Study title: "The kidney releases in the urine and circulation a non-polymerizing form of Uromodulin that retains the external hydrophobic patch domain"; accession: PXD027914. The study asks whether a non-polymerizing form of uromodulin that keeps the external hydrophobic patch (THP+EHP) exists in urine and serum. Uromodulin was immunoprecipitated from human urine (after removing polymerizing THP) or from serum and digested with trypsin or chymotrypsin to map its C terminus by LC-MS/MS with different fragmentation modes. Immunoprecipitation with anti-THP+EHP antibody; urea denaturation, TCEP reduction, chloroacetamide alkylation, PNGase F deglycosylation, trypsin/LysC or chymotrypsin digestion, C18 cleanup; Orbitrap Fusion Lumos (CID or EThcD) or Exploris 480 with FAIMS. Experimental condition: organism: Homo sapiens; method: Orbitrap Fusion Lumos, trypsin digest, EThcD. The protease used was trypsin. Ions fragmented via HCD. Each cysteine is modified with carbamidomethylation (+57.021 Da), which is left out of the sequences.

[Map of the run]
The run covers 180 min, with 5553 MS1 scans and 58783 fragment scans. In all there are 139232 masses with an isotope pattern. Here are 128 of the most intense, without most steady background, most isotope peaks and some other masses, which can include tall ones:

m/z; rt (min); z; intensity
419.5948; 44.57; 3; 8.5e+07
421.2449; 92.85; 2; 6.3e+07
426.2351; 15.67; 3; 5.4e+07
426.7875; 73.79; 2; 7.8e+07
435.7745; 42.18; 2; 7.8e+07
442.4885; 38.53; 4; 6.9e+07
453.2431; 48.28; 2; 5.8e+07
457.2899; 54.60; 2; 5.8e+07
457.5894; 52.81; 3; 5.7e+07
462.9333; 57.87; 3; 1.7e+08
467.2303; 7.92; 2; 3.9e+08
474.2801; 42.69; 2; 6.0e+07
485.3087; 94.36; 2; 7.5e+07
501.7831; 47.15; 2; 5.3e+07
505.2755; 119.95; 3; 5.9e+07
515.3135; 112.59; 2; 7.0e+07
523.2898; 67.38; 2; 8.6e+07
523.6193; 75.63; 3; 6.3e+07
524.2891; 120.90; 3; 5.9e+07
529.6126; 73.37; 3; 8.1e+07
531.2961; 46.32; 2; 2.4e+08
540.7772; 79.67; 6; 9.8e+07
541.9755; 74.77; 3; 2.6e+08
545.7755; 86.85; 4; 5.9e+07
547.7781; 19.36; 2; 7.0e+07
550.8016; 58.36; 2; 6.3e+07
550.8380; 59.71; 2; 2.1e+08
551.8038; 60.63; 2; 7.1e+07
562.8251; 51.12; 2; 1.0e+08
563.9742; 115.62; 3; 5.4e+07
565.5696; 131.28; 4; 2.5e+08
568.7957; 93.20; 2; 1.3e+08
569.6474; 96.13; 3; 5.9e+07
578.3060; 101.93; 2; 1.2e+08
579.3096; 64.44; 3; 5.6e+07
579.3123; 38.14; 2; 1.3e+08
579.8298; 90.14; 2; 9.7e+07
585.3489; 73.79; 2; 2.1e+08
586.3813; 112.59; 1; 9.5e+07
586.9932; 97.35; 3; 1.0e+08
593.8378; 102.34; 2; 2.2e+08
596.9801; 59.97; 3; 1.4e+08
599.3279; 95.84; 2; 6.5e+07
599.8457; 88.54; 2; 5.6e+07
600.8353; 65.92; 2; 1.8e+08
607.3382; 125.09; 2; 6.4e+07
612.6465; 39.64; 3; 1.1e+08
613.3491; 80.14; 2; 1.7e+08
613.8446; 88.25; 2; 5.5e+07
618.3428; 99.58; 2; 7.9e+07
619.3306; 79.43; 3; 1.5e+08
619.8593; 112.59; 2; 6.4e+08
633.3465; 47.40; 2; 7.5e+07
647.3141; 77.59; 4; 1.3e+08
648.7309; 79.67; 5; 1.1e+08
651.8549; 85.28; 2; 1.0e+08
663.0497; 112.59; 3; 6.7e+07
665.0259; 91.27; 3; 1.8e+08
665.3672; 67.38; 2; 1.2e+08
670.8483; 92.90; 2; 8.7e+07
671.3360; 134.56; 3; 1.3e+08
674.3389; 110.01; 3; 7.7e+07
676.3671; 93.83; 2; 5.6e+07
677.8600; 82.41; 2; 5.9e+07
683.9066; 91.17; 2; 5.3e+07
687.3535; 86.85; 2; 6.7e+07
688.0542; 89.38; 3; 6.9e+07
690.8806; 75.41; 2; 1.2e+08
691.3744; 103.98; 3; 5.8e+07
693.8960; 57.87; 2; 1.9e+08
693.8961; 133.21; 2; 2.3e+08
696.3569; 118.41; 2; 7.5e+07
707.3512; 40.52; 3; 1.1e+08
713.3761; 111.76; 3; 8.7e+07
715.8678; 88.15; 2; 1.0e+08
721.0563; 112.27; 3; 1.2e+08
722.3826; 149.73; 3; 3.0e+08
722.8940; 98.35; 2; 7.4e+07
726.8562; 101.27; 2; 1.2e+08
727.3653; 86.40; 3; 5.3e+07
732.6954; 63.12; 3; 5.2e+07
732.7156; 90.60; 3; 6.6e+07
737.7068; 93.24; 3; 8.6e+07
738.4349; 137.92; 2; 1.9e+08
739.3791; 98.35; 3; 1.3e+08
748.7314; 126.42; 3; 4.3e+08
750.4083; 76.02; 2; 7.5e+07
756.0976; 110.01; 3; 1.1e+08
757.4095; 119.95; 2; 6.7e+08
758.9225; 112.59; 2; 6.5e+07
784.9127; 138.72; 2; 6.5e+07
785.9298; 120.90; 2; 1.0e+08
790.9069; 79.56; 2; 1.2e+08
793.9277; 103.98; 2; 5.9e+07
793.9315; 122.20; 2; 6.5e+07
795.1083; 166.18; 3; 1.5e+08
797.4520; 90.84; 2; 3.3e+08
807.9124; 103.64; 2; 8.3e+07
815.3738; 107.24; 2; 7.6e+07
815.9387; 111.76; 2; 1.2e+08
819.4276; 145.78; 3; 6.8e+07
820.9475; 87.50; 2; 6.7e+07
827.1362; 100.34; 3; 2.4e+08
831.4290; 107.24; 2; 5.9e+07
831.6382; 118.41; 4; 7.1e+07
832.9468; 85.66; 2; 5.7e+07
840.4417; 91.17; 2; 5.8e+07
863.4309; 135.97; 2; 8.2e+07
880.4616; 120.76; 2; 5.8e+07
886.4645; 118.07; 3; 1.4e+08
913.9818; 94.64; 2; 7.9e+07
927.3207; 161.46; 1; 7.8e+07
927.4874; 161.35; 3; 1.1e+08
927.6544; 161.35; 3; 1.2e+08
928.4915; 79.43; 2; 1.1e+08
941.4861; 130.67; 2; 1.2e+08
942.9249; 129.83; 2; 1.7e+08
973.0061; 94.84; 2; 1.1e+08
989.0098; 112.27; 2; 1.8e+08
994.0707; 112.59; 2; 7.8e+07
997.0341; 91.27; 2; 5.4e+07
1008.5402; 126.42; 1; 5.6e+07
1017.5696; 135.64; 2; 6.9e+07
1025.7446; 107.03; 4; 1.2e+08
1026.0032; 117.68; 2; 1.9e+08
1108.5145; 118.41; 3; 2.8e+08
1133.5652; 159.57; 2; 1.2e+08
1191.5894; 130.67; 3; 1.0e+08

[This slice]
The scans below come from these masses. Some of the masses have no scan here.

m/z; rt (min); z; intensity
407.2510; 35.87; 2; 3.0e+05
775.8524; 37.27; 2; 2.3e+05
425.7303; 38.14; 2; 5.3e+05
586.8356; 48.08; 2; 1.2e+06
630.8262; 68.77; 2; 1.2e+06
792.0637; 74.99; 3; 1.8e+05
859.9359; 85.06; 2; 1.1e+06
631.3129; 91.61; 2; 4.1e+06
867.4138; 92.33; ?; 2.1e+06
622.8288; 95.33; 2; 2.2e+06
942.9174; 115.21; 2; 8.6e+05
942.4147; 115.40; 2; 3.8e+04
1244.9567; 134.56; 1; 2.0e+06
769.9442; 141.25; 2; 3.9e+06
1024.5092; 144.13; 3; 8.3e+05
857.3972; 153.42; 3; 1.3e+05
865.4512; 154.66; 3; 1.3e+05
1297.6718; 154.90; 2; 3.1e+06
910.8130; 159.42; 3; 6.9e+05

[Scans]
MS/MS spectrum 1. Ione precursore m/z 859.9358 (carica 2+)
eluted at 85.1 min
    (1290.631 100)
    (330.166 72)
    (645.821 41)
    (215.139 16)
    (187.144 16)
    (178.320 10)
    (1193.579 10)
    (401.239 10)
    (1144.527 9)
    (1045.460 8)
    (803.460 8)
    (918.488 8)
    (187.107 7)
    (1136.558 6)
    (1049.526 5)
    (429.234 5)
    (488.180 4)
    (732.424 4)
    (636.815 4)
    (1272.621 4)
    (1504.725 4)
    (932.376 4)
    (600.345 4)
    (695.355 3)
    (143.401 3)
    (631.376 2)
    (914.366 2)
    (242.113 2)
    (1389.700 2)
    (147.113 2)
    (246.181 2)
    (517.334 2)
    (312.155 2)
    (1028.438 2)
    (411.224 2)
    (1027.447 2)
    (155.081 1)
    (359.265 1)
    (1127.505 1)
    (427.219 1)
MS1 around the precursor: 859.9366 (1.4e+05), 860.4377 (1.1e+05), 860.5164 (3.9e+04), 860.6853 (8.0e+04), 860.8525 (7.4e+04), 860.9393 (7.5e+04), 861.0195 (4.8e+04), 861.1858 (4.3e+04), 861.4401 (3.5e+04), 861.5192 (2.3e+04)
Candidate peptides:
* TLDVPGSMDATNSALVK | 99%
Fragment matches:
1290.631,y13
330.166,b3
645.821,y13 2+
215.139,b2
187.144,a2
1193.579,y12
401.239,a4
803.460,y8
918.488,y9
1136.558,y11
1049.526,y10
429.234,b4
488.180,PGSMD internal
732.424,y7
636.815,y13-H2O 2+
1272.621,y13-H2O
1504.725,y15
695.355,y14 2+
631.376,y6
242.113,PGS internal
1389.700,y14
147.113,y1
246.181,y2
517.334,y5
312.155,b3-H2O
411.224,b4-H2O
155.081,PG internal
359.265,y3

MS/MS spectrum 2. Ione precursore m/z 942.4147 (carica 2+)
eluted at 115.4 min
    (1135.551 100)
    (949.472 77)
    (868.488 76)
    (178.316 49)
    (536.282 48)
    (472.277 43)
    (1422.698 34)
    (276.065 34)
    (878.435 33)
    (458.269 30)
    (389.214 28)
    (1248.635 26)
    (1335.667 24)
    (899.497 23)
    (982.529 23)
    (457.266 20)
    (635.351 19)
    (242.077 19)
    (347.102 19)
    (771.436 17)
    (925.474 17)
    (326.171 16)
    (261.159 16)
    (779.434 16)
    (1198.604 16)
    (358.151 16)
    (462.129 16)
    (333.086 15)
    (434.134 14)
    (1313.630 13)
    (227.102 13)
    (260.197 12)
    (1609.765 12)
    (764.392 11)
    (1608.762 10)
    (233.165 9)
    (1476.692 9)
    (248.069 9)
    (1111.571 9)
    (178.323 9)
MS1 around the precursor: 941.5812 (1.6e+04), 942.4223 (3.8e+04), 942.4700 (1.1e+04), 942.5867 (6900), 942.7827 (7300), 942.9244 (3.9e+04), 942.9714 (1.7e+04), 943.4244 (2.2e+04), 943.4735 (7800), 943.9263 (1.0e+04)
Candidate peptides:
* DCGESSLWANEVFGNAK | 99%
Fragment matches:
1135.551,y10
949.472,y9
536.282,y5
1422.698,y13
276.065,b2
878.435,y8
389.214,y4
1248.635,y11
1335.667,y12
635.351,y6
347.102,CGE internal
462.129,b4
333.086,b3
434.134,a4
1609.765,y15 M+1
764.392,y7
1608.762,y15
248.069,a2

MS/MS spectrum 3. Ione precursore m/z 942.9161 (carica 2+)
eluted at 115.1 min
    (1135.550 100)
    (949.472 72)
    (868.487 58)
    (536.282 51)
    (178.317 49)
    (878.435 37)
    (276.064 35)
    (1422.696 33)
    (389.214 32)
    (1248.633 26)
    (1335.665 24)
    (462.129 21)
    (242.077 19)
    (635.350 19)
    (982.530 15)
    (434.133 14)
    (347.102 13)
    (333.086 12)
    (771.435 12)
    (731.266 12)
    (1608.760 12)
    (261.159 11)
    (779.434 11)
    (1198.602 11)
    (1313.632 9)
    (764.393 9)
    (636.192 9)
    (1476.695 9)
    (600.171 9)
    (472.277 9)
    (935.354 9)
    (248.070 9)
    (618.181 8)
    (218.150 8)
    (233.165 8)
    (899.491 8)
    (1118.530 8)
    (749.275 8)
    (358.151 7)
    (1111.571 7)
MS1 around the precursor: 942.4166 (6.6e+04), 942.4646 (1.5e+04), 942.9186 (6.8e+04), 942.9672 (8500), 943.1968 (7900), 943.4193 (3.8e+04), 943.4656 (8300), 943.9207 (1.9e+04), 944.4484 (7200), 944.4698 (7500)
Candidate peptides:
* DCGESSLWANEVFGNAK isolated at M+1 | 99%
Fragment matches:
1135.550,y10
949.472,y9
536.282,y5
878.435,y8
276.064,b2
1422.696,y13
389.214,y4
1248.633,y11
1335.665,y12
462.129,b4
635.350,y6
434.133,a4
347.102,CGE internal
333.086,b3
731.266,b7-H2O
1608.760,y15
764.393,y7
636.192,b6
935.354,b8
248.070,a2
618.181,b6-H2O
218.150,y2
1118.530,y10-NH3
749.275,b7

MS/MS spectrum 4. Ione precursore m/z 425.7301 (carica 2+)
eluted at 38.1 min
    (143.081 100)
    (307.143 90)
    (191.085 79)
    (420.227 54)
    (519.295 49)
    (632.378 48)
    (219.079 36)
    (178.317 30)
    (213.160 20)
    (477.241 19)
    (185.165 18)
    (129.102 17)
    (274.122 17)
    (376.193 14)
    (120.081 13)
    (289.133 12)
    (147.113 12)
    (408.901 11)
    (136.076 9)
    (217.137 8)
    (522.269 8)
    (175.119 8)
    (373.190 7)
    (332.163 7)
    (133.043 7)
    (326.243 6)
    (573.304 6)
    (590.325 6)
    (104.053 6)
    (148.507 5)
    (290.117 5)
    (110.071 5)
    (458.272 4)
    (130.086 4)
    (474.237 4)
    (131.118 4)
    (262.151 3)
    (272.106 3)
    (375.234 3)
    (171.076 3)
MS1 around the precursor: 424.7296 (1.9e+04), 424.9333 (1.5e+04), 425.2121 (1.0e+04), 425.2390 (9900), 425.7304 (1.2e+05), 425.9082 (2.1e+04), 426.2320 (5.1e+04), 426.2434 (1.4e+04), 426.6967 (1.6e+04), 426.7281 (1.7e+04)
Candidate peptides:
* SMIVICK | 75%
* SMIVLCK | 10%
I/L variants: identical fragment masses.
Fragment matches (top candidate):
307.143,y2
191.085,a2
420.227,y3
519.295,y4
632.378,y5
219.079,b2
213.160,IV internal
185.165,IV-CO internal
129.102,y1-H2O
274.122,IC internal
289.133,y2-H2O
147.113,y1
373.190,VIC internal
332.163,b3
133.043,immonium C(cam)
326.243,IVI internal
104.053,immonium M
290.117,y2-NH3
130.086,y1-NH3
Further peaks fit a co-eluting peptide: MDKVVIITGGSR (3+), giving y1 175.119, y2 262.151, y4 376.193, b4 474.237, y5 477.241, b5 573.304, y6 590.325

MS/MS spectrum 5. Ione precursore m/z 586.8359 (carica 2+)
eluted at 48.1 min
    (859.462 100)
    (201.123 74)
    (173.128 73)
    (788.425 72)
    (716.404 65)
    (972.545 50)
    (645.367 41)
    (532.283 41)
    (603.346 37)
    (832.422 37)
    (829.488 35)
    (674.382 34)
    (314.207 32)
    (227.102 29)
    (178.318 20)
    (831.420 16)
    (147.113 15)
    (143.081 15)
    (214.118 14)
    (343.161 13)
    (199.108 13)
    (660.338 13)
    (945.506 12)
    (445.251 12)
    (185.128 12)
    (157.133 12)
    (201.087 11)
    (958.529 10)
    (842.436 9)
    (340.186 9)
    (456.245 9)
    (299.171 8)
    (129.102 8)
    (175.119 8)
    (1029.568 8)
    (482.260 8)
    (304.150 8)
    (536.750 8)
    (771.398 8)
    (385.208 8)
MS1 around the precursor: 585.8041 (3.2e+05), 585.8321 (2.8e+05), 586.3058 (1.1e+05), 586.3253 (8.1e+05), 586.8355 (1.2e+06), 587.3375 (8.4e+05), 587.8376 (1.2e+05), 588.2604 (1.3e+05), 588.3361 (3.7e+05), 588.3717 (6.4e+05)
Candidate peptides:
* SLLANASQQIK | 99%
Fragment matches:
859.462,y8
201.123,b2
173.128,a2
788.425,y7
972.545,y9
603.346,y5
674.382,y6
314.207,b3
147.113,y1
185.128,LA internal
157.133,LA-CO internal
842.436,y8-NH3
299.171,LAN internal
129.102,y1-H2O
482.260,b5-NH3
771.398,y7-NH3
Further peaks fit a co-eluting peptide: AAAELALSAAQR (2+), giving b2 143.081, y1 175.119, b3 214.118, b4 343.161, y4 445.251, b5 456.245, y5 532.283, y6 645.367, y7 716.404, y8 829.488, y9 958.529, y10 1029.568

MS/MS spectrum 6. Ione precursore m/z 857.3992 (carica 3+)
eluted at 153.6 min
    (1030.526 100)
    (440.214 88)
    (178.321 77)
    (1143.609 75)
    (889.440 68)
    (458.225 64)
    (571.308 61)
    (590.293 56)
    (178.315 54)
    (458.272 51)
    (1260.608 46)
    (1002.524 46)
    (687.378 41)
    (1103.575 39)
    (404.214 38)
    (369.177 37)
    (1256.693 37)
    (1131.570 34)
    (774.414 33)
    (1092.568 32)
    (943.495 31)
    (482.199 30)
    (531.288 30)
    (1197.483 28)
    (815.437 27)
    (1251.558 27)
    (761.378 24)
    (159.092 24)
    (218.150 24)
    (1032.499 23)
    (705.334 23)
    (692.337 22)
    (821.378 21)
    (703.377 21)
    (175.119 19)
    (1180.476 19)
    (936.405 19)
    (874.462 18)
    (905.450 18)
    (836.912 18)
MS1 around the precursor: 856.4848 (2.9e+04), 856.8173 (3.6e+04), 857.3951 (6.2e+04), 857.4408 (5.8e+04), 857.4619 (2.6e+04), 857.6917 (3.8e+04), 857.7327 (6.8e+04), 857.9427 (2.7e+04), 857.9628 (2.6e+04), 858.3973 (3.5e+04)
Candidate peptides:
* DTHQPIEDCTLEELDALWGEAK | 99%
Fragment matches:
889.440,y8
590.293,y5
1260.608,y11
1002.524,y9
404.214,y4
1131.570,y10
774.414,y7
482.199,b4
1197.483,b10
159.092,immonium W
218.150,y2
692.337,b6
821.378,b7
703.377,y6
936.405,b8

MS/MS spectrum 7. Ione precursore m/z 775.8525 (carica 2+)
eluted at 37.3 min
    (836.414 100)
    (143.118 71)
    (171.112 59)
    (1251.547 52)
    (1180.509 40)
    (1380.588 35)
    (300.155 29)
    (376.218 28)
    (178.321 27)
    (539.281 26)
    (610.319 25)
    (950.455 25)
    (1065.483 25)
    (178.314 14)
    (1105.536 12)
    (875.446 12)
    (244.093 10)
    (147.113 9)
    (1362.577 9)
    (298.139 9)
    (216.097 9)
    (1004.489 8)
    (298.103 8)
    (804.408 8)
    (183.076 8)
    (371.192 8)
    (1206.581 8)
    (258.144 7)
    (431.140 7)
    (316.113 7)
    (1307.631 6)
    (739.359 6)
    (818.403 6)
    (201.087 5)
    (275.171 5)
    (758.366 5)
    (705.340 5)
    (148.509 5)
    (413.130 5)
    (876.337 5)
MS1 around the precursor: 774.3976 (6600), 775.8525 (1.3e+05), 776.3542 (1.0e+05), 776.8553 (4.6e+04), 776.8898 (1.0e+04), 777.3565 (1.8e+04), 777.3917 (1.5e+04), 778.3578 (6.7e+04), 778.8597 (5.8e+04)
Candidate peptides:
* AVEADDNPEAYTQK | 99%
Fragment matches:
836.414,y7
143.118,a2
171.112,b2
1251.547,y11
1180.509,y10
1380.588,y12
300.155,b3
376.218,y3
539.281,y4
610.319,y5
950.455,y8
1065.483,y9
147.113,y1
1362.577,y12-H2O
298.139,PEA internal
298.103,EAD-H2O internal
183.076,EA-H2O internal
371.192,b4
258.144,y2-NH3
431.140,EADD internal
316.113,EAD internal
739.359,y6
818.403,y7-H2O
201.087,EA internal
275.171,y2

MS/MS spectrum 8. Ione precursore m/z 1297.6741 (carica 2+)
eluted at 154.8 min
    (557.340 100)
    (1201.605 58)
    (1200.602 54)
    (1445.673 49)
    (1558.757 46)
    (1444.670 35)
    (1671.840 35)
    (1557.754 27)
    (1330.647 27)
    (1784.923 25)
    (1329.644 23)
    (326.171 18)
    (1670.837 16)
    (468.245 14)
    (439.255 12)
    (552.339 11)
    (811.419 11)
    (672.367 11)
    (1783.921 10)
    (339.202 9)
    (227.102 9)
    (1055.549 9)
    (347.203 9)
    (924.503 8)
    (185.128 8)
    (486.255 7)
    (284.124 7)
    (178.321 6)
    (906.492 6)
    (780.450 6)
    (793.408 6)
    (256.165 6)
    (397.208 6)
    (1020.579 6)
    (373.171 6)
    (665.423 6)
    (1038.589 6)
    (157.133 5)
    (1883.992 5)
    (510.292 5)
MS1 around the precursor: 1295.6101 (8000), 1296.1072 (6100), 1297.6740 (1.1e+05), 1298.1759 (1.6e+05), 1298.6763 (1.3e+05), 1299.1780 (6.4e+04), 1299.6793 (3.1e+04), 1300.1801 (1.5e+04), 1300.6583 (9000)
Candidate peptides:
* AIATEPEVLLLDEPCSALDPIATR | 99%
Fragment matches:
557.340,y5
1201.605,y11 M+1
1200.602,y11
1445.673,y13 M+1
1558.757,y14 M+1
1444.670,y13
1557.754,y14
1330.647,y12 M+1
1329.644,y12
326.171,PEV internal
1670.837,y15
468.245,b5-H2O
439.255,PEVL internal
552.339,PEVLL internal
811.419,b8
672.367,y6
1783.921,y16
339.202,b4-H2O
227.102,EP internal
347.203,y3
924.503,b9
185.128,b2
486.255,b5
906.492,b9-H2O
793.408,b8-H2O
256.165,b3
397.208,ALDP internal
665.423,PEVLLL internal
157.133,a2

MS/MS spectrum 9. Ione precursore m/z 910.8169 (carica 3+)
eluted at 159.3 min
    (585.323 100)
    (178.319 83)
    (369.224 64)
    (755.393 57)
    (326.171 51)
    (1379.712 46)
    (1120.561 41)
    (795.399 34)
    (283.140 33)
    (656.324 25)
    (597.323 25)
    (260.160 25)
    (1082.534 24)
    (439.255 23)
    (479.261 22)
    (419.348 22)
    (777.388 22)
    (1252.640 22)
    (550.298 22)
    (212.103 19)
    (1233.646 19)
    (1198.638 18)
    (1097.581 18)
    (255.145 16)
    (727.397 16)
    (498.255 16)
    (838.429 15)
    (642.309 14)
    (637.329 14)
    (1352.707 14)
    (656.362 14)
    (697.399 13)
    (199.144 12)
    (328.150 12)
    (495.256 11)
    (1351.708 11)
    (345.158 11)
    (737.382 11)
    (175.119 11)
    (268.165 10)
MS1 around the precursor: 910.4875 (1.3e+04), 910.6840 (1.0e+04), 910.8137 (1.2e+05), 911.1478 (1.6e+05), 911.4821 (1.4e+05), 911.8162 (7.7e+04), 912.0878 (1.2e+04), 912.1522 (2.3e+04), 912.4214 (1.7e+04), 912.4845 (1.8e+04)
Candidate peptides:
* NMVGAFYQPQAVLIDTATLNTLPPR | 85%
Fragment matches:
369.224,y3
1198.638,y11
255.145,y2-NH3
656.362,y12 2+
697.399,y6
345.158,b3
175.119,y1

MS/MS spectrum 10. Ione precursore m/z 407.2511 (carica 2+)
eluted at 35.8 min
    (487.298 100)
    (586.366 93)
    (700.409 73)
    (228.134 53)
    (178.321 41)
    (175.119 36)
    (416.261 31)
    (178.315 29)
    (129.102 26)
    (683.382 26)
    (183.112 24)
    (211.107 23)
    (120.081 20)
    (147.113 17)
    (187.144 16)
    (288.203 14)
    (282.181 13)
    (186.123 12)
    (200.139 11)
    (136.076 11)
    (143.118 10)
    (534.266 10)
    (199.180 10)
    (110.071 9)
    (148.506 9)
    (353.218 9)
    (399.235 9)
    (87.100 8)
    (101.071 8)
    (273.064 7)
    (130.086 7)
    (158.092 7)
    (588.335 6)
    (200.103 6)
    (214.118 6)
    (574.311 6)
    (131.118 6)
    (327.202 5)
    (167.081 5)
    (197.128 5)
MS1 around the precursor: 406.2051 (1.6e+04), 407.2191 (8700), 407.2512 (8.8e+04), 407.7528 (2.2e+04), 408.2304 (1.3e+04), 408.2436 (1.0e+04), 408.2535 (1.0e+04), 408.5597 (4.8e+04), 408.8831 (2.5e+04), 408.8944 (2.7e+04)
Candidate peptides:
* LNVAQLR | 98%
Fragment matches:
487.298,y4
586.366,y5
700.409,y6
228.134,b2
175.119,y1
416.261,y3
683.382,y6-NH3
211.107,b2-NH3
288.203,y2
186.123,NV-CO internal
200.139,a2
399.235,y3-NH3
101.071,immonium Q
158.092,y1-NH3
200.103,AQ internal
214.118,NV internal
327.202,b3

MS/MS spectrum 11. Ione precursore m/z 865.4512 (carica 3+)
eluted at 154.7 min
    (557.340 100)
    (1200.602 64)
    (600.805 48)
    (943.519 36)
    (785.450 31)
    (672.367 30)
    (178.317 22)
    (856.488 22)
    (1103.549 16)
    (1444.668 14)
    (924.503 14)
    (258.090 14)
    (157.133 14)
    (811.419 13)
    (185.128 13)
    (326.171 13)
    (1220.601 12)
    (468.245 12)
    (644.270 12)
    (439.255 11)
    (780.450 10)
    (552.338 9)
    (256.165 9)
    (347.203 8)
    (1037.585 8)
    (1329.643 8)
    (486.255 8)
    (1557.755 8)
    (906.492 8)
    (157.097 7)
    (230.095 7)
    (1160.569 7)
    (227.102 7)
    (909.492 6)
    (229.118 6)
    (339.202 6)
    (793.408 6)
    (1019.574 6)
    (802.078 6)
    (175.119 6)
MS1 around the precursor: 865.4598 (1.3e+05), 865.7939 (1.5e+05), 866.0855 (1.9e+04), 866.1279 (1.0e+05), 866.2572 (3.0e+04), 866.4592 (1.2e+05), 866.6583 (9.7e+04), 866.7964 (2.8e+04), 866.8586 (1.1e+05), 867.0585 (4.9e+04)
Same neutral mass as scan 8, in a different charge state and at about the same time. Recurring here: that scan's b9, y3, y5, y6, y11, y12, y13 and y14.
Candidate peptides:
* AIATEPEVLLLDEPCSALDPIATR | 99%
Fragment matches:
557.340,y5
1200.602,y11
600.805,y11 2+
943.519,y9
785.450,y7
672.367,y6
856.488,y8
1103.549,y10
1444.668,y13
924.503,b9
258.090,PC internal
157.133,a2
811.419,b8
185.128,b2
326.171,PEV internal
468.245,b5-H2O
644.270,PCSALD internal
439.255,PEVL internal
552.338,PEVLL internal
256.165,b3
347.203,y3
1037.585,b10
1329.643,y12
486.255,b5
1557.755,y14
906.492,b9-H2O
230.095,PC-CO internal
227.102,EP internal
229.118,EV internal
339.202,b4-H2O
793.408,b8-H2O
1019.574,b10-H2O
175.119,y1

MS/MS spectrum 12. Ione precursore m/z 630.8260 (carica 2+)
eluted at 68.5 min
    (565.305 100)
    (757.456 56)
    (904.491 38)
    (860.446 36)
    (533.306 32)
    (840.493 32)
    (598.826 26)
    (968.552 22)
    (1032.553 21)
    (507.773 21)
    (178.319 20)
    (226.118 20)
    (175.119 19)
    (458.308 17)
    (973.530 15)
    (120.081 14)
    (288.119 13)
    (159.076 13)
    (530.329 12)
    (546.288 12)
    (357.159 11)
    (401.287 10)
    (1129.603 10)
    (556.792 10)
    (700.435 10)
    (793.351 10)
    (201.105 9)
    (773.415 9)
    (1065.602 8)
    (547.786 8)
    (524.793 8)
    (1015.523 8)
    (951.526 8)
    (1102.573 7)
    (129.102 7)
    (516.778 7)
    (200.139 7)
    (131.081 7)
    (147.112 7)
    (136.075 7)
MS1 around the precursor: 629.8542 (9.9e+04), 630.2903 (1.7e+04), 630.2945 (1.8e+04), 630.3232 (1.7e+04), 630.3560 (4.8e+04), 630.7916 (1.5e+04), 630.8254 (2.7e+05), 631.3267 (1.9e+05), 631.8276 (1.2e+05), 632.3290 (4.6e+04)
Candidate peptides:
* MPQM[Oxidation]GGLELIR | 99%
Fragment matches:
565.305,y10 2+
757.456,y7
904.491,y8
533.306,y10-CH4SO 2+
840.493,y8-CH4SO
598.826,p-CH4SO 2+
968.552,y9-CH4SO
1032.553,y9
507.773,y9-H2O 2+
226.118,PQ internal
175.119,y1
530.329,y4
357.159,b3
401.287,y3
1129.603,y10
556.792,y10-NH3 2+
700.435,y6
201.105,a2
1065.602,y10-CH4SO
1015.523,y9-NH3
516.778,y9 2+

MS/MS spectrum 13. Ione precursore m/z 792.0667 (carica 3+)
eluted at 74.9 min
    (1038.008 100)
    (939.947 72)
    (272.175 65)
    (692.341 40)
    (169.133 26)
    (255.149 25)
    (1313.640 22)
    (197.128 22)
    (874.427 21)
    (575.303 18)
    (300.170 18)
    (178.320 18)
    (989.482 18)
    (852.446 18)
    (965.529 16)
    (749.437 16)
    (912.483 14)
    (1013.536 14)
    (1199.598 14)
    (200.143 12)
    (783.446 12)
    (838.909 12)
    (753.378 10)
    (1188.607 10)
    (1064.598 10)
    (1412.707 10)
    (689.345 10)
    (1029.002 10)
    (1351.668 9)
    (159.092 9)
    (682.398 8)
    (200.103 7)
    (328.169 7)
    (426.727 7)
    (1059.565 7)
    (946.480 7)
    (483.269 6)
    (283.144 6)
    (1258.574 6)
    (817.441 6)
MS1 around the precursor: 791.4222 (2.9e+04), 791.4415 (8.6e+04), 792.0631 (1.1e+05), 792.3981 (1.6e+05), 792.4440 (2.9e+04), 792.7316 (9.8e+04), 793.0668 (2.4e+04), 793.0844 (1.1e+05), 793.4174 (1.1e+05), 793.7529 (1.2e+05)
Candidate peptides:
* WLPVMATSHYELEKNPTTEK | 99%
Fragment matches:
1038.008,y18 2+
939.947,y16 2+
272.175,a2
692.341,y18 3+
169.133,PV-CO internal
197.128,PV internal
874.427,y15 2+
575.303,y5
300.170,b2
989.482,y17 2+
838.909,y14 2+
1188.607,y10
689.345,y6
1029.002,y18-H2O 2+
1351.668,y11
159.092,immonium W
328.169,PVM internal
1059.565,y9
946.480,y8
817.441,y7

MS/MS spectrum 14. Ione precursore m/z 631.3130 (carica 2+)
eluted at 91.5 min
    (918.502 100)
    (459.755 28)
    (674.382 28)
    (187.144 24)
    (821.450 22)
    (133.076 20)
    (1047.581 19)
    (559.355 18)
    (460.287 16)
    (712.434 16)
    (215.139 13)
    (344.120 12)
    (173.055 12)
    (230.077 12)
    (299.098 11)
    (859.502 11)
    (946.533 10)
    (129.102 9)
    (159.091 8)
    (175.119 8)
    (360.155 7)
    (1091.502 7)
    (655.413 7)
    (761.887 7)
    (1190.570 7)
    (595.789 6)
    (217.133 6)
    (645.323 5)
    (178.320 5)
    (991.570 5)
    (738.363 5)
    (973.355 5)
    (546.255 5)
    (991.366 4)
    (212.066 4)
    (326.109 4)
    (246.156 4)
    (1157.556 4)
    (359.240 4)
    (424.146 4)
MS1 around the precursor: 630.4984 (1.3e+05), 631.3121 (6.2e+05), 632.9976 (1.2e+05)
Candidate peptides:
* DGGNPFDVTLAR | 99%
Fragment matches:
918.502,y8
459.755,y8 2+
674.382,y6
187.144,TL-CO internal
821.450,y7
559.355,y5
460.287,y4
215.139,TL internal
344.120,b4
173.055,b2
230.077,b3
175.119,y1
360.155,PFD internal
212.066,b3-H2O
326.109,b4-H2O
246.156,y2
359.240,y3
424.146,b5-NH3

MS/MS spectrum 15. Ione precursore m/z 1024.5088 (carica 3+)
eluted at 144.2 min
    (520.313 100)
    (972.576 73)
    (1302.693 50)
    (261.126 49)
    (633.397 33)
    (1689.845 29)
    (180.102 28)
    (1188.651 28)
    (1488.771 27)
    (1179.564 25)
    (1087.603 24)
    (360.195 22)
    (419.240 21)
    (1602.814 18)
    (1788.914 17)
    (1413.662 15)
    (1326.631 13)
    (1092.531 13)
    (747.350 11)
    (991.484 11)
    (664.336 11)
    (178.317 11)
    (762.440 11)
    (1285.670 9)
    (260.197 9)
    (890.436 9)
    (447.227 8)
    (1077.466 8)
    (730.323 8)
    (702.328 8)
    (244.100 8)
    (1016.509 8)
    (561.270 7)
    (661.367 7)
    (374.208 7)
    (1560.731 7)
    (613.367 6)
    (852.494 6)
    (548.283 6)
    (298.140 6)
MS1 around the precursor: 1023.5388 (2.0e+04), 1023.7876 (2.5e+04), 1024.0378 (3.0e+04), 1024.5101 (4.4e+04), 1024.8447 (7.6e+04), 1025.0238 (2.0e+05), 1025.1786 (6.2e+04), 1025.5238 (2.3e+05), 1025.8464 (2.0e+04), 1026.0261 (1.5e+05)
Candidate peptides:
* LAPEALTRPFSAEQFSFSTTNDLEPFR | 75%
* LAPEALTRPFSAEQFSFTSTNDLEPFR | 15%
The fragments do not clearly separate these candidates.
Fragment matches (top candidate):
1179.564,y10
419.240,y3
1413.662,y12
1326.631,y11
1092.531,y9
991.484,y8
890.436,y7
661.367,y5
1560.731,y13
852.494,b8
548.283,y4

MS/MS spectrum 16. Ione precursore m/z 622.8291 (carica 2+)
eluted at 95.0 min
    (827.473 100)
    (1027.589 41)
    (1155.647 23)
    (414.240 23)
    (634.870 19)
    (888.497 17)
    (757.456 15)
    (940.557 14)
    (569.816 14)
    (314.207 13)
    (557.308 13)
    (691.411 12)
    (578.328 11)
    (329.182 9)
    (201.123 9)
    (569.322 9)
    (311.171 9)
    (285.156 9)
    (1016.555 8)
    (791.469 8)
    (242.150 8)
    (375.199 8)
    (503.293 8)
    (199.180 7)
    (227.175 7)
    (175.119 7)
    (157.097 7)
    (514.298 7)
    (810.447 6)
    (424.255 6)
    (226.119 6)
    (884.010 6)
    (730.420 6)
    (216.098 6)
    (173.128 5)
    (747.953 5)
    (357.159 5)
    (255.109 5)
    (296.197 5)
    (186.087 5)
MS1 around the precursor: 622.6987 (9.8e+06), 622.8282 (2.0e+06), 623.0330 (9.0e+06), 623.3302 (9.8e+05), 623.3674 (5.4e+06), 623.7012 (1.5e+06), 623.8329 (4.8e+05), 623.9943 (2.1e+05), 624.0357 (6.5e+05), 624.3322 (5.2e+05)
Compared with scan 12, the neutral mass is about 15.99 Da lighter. Recurring here: that scan's b3, y1 and y7. Shifted by that mass, divided by the ion's charge: that scan's y8 to 888.497, y9 to 1016.555, y10 2+ to 557.308.
Candidate peptides:
* MPQMGGLELIR | 90%
Fragment matches:
888.497,y8
757.456,y7
557.308,y10 2+
1016.555,y9
175.119,y1
357.159,b3
Further peaks fit a co-eluting peptide: VGQSLLLQSLPNLKAER (3+), giving b2 157.097, b3 285.156, y3 375.199, y4 503.293, y6 730.420, y7 827.473, y8 940.557, y9 1027.589, y10 1155.647

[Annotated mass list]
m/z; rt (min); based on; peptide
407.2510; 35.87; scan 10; LNVAQLR
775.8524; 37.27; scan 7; AVEADDNPEAYTQK
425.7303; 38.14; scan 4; SMIVICK (I or L uncertain)
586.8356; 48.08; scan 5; SLLANASQQIK
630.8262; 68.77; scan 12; MPQM[Oxidation]GGLELIR
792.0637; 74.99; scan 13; WLPVMATSHYELEKNPTTEK
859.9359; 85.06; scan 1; TLDVPGSMDATNSALVK
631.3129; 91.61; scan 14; DGGNPFDVTLAR
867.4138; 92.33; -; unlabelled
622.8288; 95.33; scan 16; MPQMGGLELIR
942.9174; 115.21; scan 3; DCGESSLWANEVFGNAK isolated at M+1
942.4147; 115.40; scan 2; DCGESSLWANEVFGNAK
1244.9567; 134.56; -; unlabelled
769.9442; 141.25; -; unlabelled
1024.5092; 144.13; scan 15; LAPEALTRPFSAEQFSFSTTNDLEPFR (uncertain)
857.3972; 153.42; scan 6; DTHQPIEDCTLEELDALWGEAK
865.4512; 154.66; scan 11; AIATEPEVLLLDEPCSALDPIATR
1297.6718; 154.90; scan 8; AIATEPEVLLLDEPCSALDPIATR
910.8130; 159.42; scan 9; NMVGAFYQPQAVLIDTATLNTLPPR